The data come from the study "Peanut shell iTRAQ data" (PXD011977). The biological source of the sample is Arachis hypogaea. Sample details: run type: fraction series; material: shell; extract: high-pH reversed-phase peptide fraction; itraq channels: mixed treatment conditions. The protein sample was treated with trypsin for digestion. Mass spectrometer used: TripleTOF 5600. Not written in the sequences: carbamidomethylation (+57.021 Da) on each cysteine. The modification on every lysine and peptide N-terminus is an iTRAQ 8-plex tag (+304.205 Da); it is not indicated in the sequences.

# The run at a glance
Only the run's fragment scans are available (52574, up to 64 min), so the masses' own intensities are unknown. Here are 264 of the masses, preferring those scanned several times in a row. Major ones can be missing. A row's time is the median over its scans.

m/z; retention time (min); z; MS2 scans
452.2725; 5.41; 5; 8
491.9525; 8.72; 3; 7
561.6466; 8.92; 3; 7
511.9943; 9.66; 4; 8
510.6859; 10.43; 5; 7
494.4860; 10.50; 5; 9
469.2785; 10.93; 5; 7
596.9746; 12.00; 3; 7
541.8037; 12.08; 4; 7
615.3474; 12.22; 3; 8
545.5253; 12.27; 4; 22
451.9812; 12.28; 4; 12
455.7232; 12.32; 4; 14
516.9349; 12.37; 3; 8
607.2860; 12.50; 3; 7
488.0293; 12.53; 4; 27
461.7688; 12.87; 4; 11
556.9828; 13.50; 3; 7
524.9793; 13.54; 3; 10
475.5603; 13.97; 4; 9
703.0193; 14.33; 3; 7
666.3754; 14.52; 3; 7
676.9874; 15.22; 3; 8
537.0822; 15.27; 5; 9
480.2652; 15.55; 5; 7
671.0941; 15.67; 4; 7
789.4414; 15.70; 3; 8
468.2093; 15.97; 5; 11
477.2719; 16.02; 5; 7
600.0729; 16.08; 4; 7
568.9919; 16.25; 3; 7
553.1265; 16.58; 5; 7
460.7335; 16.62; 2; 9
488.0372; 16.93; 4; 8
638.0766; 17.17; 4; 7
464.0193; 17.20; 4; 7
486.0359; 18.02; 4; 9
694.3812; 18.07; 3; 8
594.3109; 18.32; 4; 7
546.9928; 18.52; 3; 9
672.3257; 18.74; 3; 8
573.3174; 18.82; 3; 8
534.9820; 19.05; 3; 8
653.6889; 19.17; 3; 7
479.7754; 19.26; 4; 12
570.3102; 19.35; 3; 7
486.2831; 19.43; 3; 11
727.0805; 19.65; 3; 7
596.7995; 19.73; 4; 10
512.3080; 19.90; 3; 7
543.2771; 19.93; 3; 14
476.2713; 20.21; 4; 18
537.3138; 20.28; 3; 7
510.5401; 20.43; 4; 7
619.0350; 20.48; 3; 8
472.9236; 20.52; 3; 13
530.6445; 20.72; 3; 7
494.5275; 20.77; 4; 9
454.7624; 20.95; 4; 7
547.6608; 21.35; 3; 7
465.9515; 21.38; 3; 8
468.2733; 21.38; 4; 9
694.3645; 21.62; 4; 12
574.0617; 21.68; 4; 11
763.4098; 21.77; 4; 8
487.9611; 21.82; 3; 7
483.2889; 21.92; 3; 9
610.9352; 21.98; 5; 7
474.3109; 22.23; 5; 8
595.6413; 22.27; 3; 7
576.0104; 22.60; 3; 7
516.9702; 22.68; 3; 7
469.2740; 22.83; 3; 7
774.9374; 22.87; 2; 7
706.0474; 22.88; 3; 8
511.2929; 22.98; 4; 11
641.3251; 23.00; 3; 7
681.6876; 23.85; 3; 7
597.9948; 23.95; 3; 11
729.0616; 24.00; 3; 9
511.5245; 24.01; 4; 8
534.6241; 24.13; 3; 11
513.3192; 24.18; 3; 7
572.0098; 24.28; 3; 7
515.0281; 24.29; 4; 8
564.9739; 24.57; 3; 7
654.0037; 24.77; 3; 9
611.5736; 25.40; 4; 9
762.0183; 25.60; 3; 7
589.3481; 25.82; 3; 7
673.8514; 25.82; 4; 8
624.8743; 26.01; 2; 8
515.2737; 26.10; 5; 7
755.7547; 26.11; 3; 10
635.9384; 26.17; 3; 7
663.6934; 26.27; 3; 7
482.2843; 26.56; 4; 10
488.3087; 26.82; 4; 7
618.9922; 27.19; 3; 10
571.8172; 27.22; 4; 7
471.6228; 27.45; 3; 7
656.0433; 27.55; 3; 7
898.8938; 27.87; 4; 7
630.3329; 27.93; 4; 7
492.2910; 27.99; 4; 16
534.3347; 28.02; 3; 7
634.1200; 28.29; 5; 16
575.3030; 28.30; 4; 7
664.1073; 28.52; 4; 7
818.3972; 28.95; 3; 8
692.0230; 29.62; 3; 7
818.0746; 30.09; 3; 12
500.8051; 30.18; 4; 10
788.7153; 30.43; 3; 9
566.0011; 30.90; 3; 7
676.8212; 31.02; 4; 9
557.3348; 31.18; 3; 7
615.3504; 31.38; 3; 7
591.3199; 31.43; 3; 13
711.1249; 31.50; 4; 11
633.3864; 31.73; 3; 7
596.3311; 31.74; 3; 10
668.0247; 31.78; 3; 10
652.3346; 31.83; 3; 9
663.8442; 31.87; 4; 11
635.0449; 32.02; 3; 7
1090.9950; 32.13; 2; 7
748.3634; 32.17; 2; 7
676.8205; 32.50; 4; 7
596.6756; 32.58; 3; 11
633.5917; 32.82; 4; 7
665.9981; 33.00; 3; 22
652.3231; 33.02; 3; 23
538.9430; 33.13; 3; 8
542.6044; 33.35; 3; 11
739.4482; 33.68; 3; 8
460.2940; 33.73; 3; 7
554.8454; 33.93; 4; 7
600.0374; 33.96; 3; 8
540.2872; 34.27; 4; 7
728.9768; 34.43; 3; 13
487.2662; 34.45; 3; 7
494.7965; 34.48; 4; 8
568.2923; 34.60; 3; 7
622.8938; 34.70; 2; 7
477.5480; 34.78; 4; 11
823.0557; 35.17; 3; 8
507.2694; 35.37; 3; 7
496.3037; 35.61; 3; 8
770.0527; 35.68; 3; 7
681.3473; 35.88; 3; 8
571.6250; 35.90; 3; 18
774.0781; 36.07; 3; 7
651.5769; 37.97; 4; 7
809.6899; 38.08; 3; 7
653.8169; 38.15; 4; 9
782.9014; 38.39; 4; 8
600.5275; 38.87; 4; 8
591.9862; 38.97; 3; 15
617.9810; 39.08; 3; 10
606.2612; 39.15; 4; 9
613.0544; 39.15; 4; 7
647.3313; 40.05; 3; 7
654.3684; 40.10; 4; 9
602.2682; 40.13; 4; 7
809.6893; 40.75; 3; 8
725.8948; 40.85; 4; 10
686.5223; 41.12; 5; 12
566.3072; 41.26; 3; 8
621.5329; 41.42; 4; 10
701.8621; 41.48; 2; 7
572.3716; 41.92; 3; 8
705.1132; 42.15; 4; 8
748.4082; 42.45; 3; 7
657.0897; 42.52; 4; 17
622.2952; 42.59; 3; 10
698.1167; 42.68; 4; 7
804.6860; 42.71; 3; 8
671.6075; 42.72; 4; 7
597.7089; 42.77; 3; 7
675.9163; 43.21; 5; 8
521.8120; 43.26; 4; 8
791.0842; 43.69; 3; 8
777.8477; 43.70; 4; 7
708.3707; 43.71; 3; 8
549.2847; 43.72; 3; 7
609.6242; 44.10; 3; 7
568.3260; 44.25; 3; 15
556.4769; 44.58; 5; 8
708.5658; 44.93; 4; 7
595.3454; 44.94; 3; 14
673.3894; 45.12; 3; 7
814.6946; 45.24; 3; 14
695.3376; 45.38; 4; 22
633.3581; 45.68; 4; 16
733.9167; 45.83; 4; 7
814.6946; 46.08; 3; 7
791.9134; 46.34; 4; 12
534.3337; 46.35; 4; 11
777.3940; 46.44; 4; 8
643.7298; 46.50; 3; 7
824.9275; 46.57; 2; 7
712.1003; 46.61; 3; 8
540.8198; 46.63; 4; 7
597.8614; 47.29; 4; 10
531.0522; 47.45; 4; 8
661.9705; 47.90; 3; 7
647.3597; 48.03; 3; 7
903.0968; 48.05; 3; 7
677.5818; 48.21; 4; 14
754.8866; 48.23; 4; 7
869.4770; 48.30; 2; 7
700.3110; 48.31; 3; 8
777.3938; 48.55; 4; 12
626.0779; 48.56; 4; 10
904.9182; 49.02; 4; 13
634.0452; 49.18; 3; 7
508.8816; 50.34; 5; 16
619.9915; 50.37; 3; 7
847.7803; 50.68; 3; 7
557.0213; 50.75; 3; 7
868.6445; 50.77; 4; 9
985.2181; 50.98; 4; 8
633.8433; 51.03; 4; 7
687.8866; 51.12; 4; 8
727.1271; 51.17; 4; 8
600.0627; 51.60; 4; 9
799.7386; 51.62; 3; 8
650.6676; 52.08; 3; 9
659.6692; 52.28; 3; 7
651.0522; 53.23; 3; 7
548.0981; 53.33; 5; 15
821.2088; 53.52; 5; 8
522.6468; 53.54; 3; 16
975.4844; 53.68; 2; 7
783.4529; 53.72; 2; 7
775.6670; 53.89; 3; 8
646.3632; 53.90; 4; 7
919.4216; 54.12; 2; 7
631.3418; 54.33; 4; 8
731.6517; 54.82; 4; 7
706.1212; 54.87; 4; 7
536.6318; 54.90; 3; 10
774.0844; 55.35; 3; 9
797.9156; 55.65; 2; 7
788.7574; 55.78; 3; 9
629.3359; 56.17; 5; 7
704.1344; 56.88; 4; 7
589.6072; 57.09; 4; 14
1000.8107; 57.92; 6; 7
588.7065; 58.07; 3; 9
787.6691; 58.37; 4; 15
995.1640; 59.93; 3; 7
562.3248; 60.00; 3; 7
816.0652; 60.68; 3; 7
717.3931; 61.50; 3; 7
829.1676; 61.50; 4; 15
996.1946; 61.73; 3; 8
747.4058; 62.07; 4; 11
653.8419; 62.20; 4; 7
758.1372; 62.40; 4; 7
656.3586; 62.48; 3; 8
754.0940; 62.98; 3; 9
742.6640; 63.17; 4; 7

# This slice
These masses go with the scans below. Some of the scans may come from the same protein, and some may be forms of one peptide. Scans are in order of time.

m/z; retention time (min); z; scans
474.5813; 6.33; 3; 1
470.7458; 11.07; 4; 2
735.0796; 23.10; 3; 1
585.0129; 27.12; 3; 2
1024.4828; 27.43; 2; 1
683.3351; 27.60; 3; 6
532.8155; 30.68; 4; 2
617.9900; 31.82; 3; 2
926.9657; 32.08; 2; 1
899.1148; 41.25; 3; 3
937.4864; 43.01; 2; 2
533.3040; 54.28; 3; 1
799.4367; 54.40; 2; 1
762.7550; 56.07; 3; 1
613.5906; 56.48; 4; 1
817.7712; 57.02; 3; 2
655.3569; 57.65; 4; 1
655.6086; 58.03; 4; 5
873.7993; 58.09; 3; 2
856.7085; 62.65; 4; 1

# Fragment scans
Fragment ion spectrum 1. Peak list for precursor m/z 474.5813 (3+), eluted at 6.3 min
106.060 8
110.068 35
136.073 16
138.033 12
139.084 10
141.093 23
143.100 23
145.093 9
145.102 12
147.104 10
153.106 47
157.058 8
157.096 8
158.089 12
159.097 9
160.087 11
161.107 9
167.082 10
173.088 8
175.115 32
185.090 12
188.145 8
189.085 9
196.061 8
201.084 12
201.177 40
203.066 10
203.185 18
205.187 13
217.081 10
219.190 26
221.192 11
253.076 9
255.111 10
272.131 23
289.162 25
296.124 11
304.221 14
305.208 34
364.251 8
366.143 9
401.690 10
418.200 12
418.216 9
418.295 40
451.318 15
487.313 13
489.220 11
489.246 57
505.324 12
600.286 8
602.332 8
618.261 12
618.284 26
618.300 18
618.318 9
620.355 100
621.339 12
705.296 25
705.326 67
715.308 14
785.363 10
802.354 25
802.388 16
Interpreted peaks: 158.089 y1-NH3, 272.131 y2-NH3, 289.162 y2, 401.690 y7++, 418.200 y3, 418.295 b1, 487.313 b2-H2O, 489.246 y4, 505.324 b2, 618.284 y5, 620.355 b3, 705.326 y6, 802.354 y7
Putative IDs:
1. LSDPSEAENR (confidence 0.99)

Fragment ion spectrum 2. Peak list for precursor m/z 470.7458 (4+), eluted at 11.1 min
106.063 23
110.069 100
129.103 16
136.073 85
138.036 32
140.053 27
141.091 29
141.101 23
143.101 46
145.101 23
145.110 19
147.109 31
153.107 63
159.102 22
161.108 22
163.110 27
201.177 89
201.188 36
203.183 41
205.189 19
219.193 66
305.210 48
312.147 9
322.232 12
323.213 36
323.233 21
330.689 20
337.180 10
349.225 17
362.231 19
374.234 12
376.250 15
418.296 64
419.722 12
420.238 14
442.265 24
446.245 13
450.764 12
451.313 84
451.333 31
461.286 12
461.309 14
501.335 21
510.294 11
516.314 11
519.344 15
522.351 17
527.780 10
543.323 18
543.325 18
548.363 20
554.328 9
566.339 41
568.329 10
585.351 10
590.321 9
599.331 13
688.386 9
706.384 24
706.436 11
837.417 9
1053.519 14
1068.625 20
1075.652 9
Interpreted peaks: 110.069 imm(H), 136.073 imm(Y), 305.210 cleaved tag, 442.265 b1, 451.313 y1, 543.323 b2, 566.339 y2, 706.384 b3, 837.417 b4, 1053.519 b6-H2O
Putative IDs:
1. HTYMFSAGDDK (confidence 0.99)

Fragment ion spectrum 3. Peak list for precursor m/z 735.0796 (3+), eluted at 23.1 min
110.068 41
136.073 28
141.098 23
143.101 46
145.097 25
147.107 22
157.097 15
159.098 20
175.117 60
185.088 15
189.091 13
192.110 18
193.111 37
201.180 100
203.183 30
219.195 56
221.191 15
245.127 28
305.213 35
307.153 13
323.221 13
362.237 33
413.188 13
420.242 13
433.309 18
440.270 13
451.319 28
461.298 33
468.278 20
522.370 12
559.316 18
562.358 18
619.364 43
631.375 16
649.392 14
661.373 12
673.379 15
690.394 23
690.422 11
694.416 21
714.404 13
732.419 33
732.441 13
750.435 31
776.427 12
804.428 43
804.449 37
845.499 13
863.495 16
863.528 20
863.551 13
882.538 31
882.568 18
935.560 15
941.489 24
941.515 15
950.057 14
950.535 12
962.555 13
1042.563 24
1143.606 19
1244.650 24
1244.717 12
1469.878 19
Interpreted peaks: 136.073 imm(Y), 175.117 y1, 305.213 cleaved tag, 468.278 b1, 559.316 y5, 661.373 b5++, 863.495 b9-H2O++, 882.538 y8
Putative IDs:
1. YYKEEPILVVADR (confidence 0.60)
2. none of these (confidence 0.40)

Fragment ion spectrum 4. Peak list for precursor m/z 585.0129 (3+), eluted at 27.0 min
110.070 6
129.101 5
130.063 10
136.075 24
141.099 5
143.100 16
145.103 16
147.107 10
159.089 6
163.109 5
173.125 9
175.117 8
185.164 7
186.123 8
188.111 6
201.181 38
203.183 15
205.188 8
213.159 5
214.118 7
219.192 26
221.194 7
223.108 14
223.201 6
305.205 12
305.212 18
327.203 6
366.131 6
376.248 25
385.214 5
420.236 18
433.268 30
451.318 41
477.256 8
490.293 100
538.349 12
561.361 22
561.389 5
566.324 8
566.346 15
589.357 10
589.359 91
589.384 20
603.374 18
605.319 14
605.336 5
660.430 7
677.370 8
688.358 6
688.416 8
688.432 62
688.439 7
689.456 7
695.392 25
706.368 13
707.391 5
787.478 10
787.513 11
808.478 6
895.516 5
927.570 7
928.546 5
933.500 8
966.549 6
Interpreted peaks: 186.123 internal-NV-CO, 214.118 internal-NV, 305.212 cleaved tag, 376.248 b1, 451.318 y1, 490.293 b2, 561.361 a3, 566.346 y2, 589.359 b3, 677.370 y3-H2O, 688.432 b4, 695.392 y3, 787.513 b5, 808.478 y4, 895.516 y5, 927.570 b7-H2O, 928.546 b7-NH3, 966.549 y6
Putative IDs:
1. ANVVVASLEDK (confidence 0.99)

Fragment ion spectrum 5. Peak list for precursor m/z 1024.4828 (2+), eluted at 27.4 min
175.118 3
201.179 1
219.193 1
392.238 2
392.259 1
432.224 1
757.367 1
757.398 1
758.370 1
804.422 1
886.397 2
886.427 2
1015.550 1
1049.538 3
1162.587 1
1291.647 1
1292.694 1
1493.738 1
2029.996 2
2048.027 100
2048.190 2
Interpreted peaks: 175.118 y1, 392.238 b1, 432.224 y4, 757.367 b4, 804.422 y8, 886.397 b5, 1049.538 y11, 1162.587 y12, 1291.647 y13
Putative IDs:
1. SYSDEISSATSAIAADR (confidence 0.90)

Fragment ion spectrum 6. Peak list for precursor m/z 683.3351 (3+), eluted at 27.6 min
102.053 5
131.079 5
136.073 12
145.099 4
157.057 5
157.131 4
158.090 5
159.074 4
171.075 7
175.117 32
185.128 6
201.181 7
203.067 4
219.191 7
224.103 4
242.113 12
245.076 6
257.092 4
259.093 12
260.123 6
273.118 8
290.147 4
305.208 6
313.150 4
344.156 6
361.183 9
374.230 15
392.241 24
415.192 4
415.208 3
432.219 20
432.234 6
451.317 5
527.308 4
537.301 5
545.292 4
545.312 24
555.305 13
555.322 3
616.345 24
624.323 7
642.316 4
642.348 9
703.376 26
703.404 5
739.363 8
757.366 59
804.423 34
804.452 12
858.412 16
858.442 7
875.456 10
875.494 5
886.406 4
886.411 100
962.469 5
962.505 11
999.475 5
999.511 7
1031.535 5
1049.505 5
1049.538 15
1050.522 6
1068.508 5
Same neutral mass as scan 5, at another charge and at about the same time. The peaks in common include that scan's b1, b4, b5, y1, y4, y8 and y11.
Interpreted peaks: 136.073 imm(Y), 158.090 y1-NH3, 175.117 y1, 185.128 internal-AI, 203.067 internal-SD, 242.113 internal-SAT-H2O, 245.076 internal-DE, 260.123 internal-SAT, 273.118 y2-NH3, 290.147 y2, 344.156 y3-NH3, 361.183 y3, 392.241 b1, 415.192 y4-NH3, 432.219 y4, 527.308 a2, 537.301 b2-H2O, 545.312 y5, 555.305 b2, 616.345 y6, 624.323 b3-H2O, 642.348 b3, 703.376 y7, 739.363 b4-H2O, 757.366 b4, 804.423 y8, 858.412 a5, 858.442 y9-NH3, 875.456 y9, 886.411 b5, 962.505 y10, 999.511 b6, 1049.538 y11, 1068.508 b7-H2O
Putative IDs:
1. SYSDEISSATSAIAADR (confidence 0.99)

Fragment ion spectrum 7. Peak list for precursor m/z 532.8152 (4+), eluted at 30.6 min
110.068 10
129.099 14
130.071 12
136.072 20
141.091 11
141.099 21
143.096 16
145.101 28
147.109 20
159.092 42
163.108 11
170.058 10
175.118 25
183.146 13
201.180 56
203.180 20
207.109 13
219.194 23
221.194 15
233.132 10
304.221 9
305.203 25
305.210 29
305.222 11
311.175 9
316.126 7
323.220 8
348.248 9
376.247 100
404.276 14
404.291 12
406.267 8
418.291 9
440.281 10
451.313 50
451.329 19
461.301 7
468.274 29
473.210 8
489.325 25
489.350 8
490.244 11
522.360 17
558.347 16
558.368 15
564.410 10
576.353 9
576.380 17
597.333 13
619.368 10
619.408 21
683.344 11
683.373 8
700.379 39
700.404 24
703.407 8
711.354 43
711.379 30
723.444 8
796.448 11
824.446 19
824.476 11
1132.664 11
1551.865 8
Interpreted peaks: 159.092 imm(W), 175.118 y1, 305.210 cleaved tag, 348.248 a1, 376.247 b1, 473.210 y3-NH3, 489.325 b2, 490.244 y3, 558.347 b3-H2O, 619.408 internal-SVK, 683.344 y5-NH3, 700.379 y5, 703.407 y9++, 723.444 b4, 1132.664 y6
Putative IDs:
1. AISFSSVKPIWER (confidence 0.99)

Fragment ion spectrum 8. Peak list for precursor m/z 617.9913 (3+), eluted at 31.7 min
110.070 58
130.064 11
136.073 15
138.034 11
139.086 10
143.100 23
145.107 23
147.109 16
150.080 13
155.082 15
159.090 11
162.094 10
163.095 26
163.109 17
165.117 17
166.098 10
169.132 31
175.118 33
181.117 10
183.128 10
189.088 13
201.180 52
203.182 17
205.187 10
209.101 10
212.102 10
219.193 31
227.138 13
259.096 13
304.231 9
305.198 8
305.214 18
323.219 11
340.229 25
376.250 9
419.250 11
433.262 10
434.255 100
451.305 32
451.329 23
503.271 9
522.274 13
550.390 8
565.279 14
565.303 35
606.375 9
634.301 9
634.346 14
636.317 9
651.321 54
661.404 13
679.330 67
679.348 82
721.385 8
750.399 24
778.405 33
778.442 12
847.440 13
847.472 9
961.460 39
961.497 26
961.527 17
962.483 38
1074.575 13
Interpreted peaks: 175.118 y1, 212.102 internal-GGP, 305.214 cleaved tag, 434.255 b1, 522.274 y4, 565.303 b2, 651.321 y5, 679.330 b3, 778.405 b4, 847.440 y7, 961.460 y9, 1074.575 y10
Putative IDs:
1. EMNVIGGPVEEFAR (confidence 0.99)

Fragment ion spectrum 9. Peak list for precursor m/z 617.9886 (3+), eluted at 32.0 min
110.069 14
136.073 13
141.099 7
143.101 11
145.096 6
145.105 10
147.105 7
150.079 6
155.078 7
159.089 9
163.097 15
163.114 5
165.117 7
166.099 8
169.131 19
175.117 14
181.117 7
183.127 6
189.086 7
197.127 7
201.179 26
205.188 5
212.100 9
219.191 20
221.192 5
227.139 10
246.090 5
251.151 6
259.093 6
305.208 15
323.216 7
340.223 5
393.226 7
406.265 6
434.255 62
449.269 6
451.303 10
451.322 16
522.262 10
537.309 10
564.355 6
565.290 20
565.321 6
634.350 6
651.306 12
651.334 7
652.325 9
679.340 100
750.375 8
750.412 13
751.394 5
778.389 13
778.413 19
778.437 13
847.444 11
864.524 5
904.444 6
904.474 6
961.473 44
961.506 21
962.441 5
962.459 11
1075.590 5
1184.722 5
The same precursor as scan 8 and at about the same time. Shared peaks include that scan's b2, b3, b4, y1, y4, y5, y7 and y9.
Interpreted peaks: 175.117 y1, 197.127 internal-PV, 246.090 internal-MN, 259.093 internal-EE, 393.226 y3, 406.265 a1, 434.255 b1, 522.262 y4, 537.309 a2, 565.290 b2, 651.306 y5, 651.334 a3, 679.340 b3, 750.375 y6, 750.412 a4, 778.413 b4, 847.444 y7, 904.444 y8, 961.473 y9
Putative IDs:
1. EMNVIGGPVEEFAR (confidence 0.99)

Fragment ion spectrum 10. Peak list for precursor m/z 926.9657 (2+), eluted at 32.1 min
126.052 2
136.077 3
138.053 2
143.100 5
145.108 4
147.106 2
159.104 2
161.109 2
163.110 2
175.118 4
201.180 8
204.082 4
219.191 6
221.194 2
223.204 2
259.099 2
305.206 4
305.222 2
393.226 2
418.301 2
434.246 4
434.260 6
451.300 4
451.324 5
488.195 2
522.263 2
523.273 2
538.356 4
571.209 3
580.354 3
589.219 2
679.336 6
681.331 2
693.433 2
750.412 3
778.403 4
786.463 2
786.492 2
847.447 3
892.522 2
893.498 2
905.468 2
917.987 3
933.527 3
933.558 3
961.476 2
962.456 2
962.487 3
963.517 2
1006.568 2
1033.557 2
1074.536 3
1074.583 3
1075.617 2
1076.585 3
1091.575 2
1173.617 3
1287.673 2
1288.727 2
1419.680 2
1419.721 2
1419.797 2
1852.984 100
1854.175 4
Interpreted peaks: 175.118 y1, 393.226 y3, 434.260 b1, 522.263 y4, 679.336 b3, 750.412 a4, 778.403 b4, 847.447 y7, 917.987 parent-NH3++, 961.476 y9, 962.487 y9 isotope, 1173.617 y11, 1287.673 y12
Putative IDs:
1. EMNVIGGPVEEFAR with an M+1 precursor (confidence 0.90)

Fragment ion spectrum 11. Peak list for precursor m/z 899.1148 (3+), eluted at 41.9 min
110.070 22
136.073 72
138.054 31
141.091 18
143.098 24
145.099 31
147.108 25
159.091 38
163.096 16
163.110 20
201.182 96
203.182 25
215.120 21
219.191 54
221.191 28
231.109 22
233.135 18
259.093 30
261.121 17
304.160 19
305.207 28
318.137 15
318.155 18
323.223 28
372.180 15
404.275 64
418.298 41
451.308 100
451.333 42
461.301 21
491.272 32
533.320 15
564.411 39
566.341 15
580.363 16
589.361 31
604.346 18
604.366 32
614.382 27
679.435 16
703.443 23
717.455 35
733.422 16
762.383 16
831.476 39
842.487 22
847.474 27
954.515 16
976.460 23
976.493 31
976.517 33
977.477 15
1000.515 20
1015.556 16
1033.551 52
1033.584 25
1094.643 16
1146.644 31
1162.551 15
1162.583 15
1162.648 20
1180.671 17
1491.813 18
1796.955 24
Interpreted peaks: none made
Putative IDs: none found

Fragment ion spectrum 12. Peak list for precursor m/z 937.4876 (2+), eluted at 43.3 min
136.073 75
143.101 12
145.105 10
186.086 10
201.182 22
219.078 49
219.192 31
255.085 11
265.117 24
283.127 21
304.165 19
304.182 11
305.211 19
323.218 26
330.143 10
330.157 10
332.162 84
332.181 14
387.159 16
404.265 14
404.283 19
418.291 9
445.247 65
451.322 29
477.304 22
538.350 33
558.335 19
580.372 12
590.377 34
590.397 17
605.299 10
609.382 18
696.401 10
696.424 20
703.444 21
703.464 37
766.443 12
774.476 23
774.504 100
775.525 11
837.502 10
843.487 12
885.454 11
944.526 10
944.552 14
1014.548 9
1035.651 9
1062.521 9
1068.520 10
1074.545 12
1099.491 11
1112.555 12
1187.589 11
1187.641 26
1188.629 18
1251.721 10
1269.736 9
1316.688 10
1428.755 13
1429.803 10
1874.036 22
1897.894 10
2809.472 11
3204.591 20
Interpreted peaks: 136.073 imm(Y), 305.211 cleaved tag, 332.162 internal-APY, 445.247 internal-LAPY, 477.304 b2, 590.377 b3, 605.299 y7, 703.464 b4, 774.504 b5, 1099.491 y11
Putative IDs:
1. TALLAPYSFSGGGQLS with an M+1 precursor (confidence 0.50)
2. none of these (confidence 0.50)

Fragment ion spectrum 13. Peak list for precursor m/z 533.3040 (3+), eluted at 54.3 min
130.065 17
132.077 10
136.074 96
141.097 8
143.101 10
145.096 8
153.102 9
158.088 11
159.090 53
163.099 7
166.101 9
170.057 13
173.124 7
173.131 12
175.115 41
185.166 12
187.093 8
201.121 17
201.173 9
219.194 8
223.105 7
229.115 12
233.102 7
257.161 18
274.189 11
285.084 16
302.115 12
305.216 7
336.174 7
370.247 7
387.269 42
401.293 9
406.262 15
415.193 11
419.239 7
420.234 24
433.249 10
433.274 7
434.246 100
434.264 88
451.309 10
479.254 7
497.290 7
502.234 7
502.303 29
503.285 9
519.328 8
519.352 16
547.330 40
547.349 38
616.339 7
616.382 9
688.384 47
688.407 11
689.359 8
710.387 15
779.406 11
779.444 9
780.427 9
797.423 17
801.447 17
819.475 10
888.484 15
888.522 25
Interpreted peaks: 136.074 imm(Y), 158.088 y1-NH3, 159.090 imm(W), 175.115 y1, 257.161 y2-NH3, 274.189 y2, 336.174 y5-NH3++, 370.247 y3-NH3, 387.269 y3, 406.262 a1, 415.193 internal-LWD, 434.246 b1, 502.303 y4, 519.352 a2, 547.330 b2, 688.384 y5, 710.387 b3, 779.406 b4-H2O, 797.423 b4, 801.447 y6, 888.484 y7
Putative IDs:
1. EIYSLWDLVR (confidence 0.99)

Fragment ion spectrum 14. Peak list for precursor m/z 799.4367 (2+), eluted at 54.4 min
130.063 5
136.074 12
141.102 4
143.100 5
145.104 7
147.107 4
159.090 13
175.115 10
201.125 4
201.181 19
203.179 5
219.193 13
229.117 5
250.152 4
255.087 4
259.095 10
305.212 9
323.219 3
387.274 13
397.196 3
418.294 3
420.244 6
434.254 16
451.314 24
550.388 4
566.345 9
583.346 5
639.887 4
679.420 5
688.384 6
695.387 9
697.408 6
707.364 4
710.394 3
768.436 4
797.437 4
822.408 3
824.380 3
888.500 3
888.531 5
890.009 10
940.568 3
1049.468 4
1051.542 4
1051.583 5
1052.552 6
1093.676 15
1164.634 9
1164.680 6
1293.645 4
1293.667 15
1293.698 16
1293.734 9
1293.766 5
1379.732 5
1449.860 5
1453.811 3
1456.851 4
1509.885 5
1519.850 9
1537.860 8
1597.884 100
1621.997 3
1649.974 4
The same neutral mass as scan 13, at another charge and at about the same time. Recurring here: scan 13's b1, b3, b4, y3, y5 and y7.
Interpreted peaks: 136.074 imm(Y), 159.090 imm(W), 305.212 cleaved tag, 387.274 y3, 434.254 b1, 688.384 y5, 710.394 b3, 797.437 b4, 888.500 y7, 1051.542 y8, 1164.634 y9, 1597.884 parent
Putative IDs:
1. EIYSLWDLVR (confidence 0.99)

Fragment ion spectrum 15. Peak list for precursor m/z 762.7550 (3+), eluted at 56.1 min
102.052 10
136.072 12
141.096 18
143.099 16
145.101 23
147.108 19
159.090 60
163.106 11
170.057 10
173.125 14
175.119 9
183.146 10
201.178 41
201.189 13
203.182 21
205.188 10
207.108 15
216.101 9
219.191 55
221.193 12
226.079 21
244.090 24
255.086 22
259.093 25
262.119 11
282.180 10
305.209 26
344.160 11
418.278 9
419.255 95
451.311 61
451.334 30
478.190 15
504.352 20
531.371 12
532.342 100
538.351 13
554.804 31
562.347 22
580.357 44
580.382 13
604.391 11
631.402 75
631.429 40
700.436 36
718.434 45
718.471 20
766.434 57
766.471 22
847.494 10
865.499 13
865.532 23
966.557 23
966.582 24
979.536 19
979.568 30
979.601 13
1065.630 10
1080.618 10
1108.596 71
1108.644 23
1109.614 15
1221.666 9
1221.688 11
Interpreted peaks: 159.090 imm(W), 226.079 internal-NE-H2O, 244.090 internal-NE, 262.119 internal-FN, 305.209 cleaved tag, 419.255 b1, 451.311 y1, 478.190 internal-SFNE, 504.352 a2, 532.342 b2, 562.347 y2-H2O, 580.357 y2, 631.402 b3, 700.436 b4-H2O, 718.434 b4, 766.434 y3, 847.494 b5-H2O, 865.499 b5, 966.557 y5, 979.536 b6, 1065.630 y6, 1108.596 b7, 1221.688 b8
Putative IDs:
1. NIVSFNELVSLWEK (confidence 0.99)

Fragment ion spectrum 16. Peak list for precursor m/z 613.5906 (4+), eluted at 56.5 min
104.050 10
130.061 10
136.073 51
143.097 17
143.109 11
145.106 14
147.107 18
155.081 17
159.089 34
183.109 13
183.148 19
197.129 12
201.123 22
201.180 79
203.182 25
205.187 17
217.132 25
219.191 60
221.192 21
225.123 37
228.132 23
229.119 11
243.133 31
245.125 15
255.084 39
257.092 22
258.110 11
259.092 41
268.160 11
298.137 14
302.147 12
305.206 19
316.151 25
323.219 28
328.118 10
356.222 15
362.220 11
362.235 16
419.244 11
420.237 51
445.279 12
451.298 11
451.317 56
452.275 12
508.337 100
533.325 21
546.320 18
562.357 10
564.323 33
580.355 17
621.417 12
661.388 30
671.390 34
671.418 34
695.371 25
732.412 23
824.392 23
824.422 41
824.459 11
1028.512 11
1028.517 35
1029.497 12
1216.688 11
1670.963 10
Interpreted peaks: 136.073 imm(Y), 228.132 internal-GVA, 362.235 b1, 445.279 b2-H2O, 451.317 y1, 508.337 y2, 546.320 b3-H2O, 564.323 b3, 671.390 y3, 695.371 b4, 732.412 y11-NH3++, 824.422 b5, 1028.512 b7
Putative IDs:
1. GTTMEFGVALVEQLYGK (confidence 0.99)

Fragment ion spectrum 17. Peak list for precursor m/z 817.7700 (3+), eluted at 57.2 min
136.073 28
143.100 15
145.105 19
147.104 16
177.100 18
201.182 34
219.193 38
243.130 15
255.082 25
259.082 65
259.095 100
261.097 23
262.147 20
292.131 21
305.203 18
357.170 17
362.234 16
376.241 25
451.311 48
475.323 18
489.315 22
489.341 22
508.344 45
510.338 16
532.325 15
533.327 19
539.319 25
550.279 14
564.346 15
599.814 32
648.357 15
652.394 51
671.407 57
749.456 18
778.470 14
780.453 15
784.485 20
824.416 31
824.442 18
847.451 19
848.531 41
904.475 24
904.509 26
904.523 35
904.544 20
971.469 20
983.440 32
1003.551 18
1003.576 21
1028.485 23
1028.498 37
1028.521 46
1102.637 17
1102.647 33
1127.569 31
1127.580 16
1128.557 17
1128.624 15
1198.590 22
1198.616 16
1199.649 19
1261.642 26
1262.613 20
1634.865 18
The same neutral mass as scan 16, at another charge. Shared peaks include scan 16's b1, b5, b7, y1 and y2.
Interpreted peaks: 136.073 imm(Y), 362.234 b1, 451.311 y1, 508.344 y2, 671.407 y3, 784.485 y4, 824.416 b5, 971.469 b6, 1028.498 b7, 1127.569 b8, 1198.616 b9
Putative IDs:
1. GTTMEFGVALVEQLYGK (confidence 0.99)

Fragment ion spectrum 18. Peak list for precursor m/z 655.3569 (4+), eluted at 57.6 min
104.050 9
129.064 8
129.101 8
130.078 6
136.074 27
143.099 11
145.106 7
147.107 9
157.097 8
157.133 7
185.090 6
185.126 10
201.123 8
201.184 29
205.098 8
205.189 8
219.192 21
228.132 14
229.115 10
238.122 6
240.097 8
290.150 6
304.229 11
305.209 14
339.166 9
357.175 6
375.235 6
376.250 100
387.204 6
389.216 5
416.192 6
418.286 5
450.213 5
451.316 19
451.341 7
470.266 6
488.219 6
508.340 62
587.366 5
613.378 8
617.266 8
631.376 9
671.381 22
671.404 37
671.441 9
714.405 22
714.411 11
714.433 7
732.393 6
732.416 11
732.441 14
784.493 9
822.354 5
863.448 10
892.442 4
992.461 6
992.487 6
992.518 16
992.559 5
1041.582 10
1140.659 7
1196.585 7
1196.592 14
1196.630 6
Interpreted peaks: none made
Putative IDs: none found

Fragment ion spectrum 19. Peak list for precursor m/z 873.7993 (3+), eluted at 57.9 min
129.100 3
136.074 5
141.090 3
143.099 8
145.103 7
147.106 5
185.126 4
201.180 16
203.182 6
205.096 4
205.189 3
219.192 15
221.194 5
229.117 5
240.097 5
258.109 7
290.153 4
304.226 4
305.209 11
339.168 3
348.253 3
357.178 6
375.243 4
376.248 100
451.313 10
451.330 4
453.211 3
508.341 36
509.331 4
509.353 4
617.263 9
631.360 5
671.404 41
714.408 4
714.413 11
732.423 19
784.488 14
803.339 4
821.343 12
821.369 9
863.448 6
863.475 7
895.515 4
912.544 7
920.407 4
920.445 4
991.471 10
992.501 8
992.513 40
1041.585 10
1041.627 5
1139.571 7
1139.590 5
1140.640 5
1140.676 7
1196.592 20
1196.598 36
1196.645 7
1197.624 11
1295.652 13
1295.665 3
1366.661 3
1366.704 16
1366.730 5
Relative to scan 16, the neutral mass is about 168.04 Da heavier. Recurring here: that scan's y1, y2 and y3.
Interpreted peaks: 136.074 imm(Y), 205.096 internal-FG, 229.117 internal-VE, 240.097 internal-EQ-H2O, 258.109 internal-EQ, 339.168 internal-VEQ-H2O, 348.253 a1, 357.178 internal-VEQ, 376.248 b1, 451.313 y1, 508.341 y2, 617.263 internal-PGTTME, 631.360 b4, 671.404 y3, 714.408 b5-H2O, 732.423 b5, 784.488 y4, 863.448 b6, 895.515 y5-NH3, 912.544 y5, 992.501 b7, 1041.585 y6, 1139.571 b8, 1140.640 y7, 1196.592 b9, 1295.665 b10, 1366.704 b11
Putative IDs:
1. APGTTMEFGVALVEQLYGK (confidence 0.99)

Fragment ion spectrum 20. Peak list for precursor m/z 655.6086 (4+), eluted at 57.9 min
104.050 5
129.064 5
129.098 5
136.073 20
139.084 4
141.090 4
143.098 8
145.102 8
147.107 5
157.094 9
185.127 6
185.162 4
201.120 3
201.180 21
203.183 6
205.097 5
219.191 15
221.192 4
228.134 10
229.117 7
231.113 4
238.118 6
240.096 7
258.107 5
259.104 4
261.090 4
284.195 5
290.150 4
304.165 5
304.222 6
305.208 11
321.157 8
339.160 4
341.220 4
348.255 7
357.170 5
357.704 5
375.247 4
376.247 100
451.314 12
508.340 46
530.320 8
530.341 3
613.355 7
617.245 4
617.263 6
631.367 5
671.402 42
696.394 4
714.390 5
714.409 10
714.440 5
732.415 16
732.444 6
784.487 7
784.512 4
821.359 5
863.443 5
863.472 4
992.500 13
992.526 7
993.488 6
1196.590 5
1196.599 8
Same neutral mass as scan 19, in a different charge state and at about the same time. Shared peaks include scan 19's b4, b5, b7, b9, y1, y2, y3 and y4.
Interpreted peaks: 104.050 imm(M), 136.073 imm(Y), 185.127 internal-AL, 205.097 internal-FG, 228.134 internal-GVA, 229.117 internal-VE, 240.096 internal-EQ-H2O, 258.107 internal-EQ, 261.090 internal-ME, 284.195 internal-VAL, 304.165 internal-FGV, 341.220 internal-GVAL, 348.255 a1, 376.247 b1, 451.314 y1, 508.340 y2, 530.320 b3, 613.355 b4-H2O, 631.367 b4, 671.402 y3, 714.409 b5-H2O, 732.415 b5, 784.487 y4, 863.472 b6, 992.500 b7, 1196.590 b9
Putative IDs:
1. APGTTMEFGVALVEQLYGK (confidence 0.99)

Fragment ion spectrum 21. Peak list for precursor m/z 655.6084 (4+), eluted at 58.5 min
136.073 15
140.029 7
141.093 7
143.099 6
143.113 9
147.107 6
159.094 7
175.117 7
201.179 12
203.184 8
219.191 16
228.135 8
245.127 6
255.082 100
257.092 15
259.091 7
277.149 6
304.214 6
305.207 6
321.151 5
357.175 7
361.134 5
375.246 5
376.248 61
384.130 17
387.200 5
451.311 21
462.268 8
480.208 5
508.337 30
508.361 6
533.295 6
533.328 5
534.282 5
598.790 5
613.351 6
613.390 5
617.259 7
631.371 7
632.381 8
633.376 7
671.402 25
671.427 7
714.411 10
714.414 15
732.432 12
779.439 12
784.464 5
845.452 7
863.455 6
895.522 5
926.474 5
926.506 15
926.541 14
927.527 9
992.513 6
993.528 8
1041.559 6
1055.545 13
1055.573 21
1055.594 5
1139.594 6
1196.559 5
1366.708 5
The same precursor as scan 20. Recurring here: that scan's b1, b4, b5, b6, b7, y1, y2 and y3.
Interpreted peaks: 136.073 imm(Y), 228.135 internal-GVA, 357.175 internal-VEQ, 376.248 b1, 451.311 y1, 508.337 y2, 613.351 b4-H2O, 617.259 internal-PGTTME, 631.371 b4, 671.402 y3, 714.411 b5-H2O, 732.432 b5, 845.452 b6-H2O, 863.455 b6, 895.522 y5-NH3, 992.513 b7, 1366.708 b11
Putative IDs:
1. APGTTMEFGVALVEQLYGK (confidence 0.99)

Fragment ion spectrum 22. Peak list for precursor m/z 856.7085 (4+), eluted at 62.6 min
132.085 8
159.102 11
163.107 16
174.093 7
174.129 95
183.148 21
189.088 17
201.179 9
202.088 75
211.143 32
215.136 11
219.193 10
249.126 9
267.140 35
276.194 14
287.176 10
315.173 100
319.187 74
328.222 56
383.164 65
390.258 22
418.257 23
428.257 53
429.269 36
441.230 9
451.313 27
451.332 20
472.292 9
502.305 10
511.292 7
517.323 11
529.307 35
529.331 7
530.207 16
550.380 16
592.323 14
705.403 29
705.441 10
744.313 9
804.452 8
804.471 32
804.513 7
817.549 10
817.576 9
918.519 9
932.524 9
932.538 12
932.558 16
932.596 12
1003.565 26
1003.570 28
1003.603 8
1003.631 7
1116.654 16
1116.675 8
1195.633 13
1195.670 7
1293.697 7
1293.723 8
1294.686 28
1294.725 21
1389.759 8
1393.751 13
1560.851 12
Interpreted peaks: 451.313 y1, 550.380 y2, 592.323 b3, 705.403 b4, 804.471 b5, 817.549 y5, 932.538 b6, 932.558 y6, 1003.570 b7, 1116.654 b8, 1389.759 b11, 1560.851 y12
Putative IDs:
1. GTELVQAIADSLFTLPSTEDVDGPLVK (confidence 0.90)

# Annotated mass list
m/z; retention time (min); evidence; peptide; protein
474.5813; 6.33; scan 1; LSDPSEAENR; DJ-1/PfpI domain-containing protein (A0A445CI93)
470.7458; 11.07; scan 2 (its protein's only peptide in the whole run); HTYMFSAGDDK; Uncharacterized protein (A0A444ZG16) (rests on one peptide)
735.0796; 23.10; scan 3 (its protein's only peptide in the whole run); YYKEEPILVVADR (uncertain); Rubisco accumulation factor 1 C-terminal domain-containing protein (A0A445AKK3), if the peptide is right (rests on one peptide)
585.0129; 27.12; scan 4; ANVVVASLEDK; DJ-1/PfpI domain-containing protein (A0A445CI93)
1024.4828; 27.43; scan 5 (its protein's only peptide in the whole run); SYSDEISSATSAIAADR; Pentacotripeptide-repeat region of PRORP domain-containing protein (A0A444XX80) (rests on one peptide)
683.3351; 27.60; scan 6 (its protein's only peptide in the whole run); SYSDEISSATSAIAADR; Pentacotripeptide-repeat region of PRORP domain-containing protein (A0A444XX80) (rests on one peptide)
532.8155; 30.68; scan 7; AISFSSVKPIWER; GST C-terminal domain-containing protein (A0A444ZJ26)
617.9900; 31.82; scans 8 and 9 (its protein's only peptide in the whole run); EMNVIGGPVEEFAR; STO-B (rests on one peptide)
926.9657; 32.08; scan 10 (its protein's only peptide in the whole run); EMNVIGGPVEEFAR with an M+1 precursor; STO-B (rests on one peptide)
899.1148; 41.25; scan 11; unassigned; -
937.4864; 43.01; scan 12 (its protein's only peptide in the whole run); TALLAPYSFSGGGQLS with an M+1 precursor (uncertain); STO-B, if the peptide is right (rests on one peptide)
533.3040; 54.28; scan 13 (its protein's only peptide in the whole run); EIYSLWDLVR; Pentacotripeptide-repeat region of PRORP domain-containing protein (A0A445D0C4) (rests on one peptide)
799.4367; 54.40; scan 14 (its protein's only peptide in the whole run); EIYSLWDLVR; Pentacotripeptide-repeat region of PRORP domain-containing protein (A0A445D0C4) (rests on one peptide)
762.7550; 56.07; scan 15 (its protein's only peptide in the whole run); NIVSFNELVSLWEK; NmrA-like domain-containing protein (A0A445A8V9) (rests on one peptide)
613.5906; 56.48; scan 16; GTTMEFGVALVEQLYGK; DJ-1/PfpI domain-containing protein (A0A445CI93)
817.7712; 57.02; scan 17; GTTMEFGVALVEQLYGK; DJ-1/PfpI domain-containing protein (A0A445CI93)
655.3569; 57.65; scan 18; unassigned; -
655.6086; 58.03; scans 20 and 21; APGTTMEFGVALVEQLYGK; DJ-1/PfpI domain-containing protein (A0A445CI93)
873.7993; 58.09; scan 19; APGTTMEFGVALVEQLYGK; DJ-1/PfpI domain-containing protein (A0A445CI93)
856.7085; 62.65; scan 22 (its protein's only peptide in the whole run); GTELVQAIADSLFTLPSTEDVDGPLVK; Ribosome biogenesis regulatory protein (A0A445CGJ7) (rests on one peptide)

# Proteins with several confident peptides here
- Scans 1, 4, 16, 17, 19, 20 and 21: 4 peptides of DJ-1/PfpI domain-containing protein (Ahy_A07g037274, A0A445CI93). These scans cover residues 195-213, 276-286 and 377-386 of its 431 residues.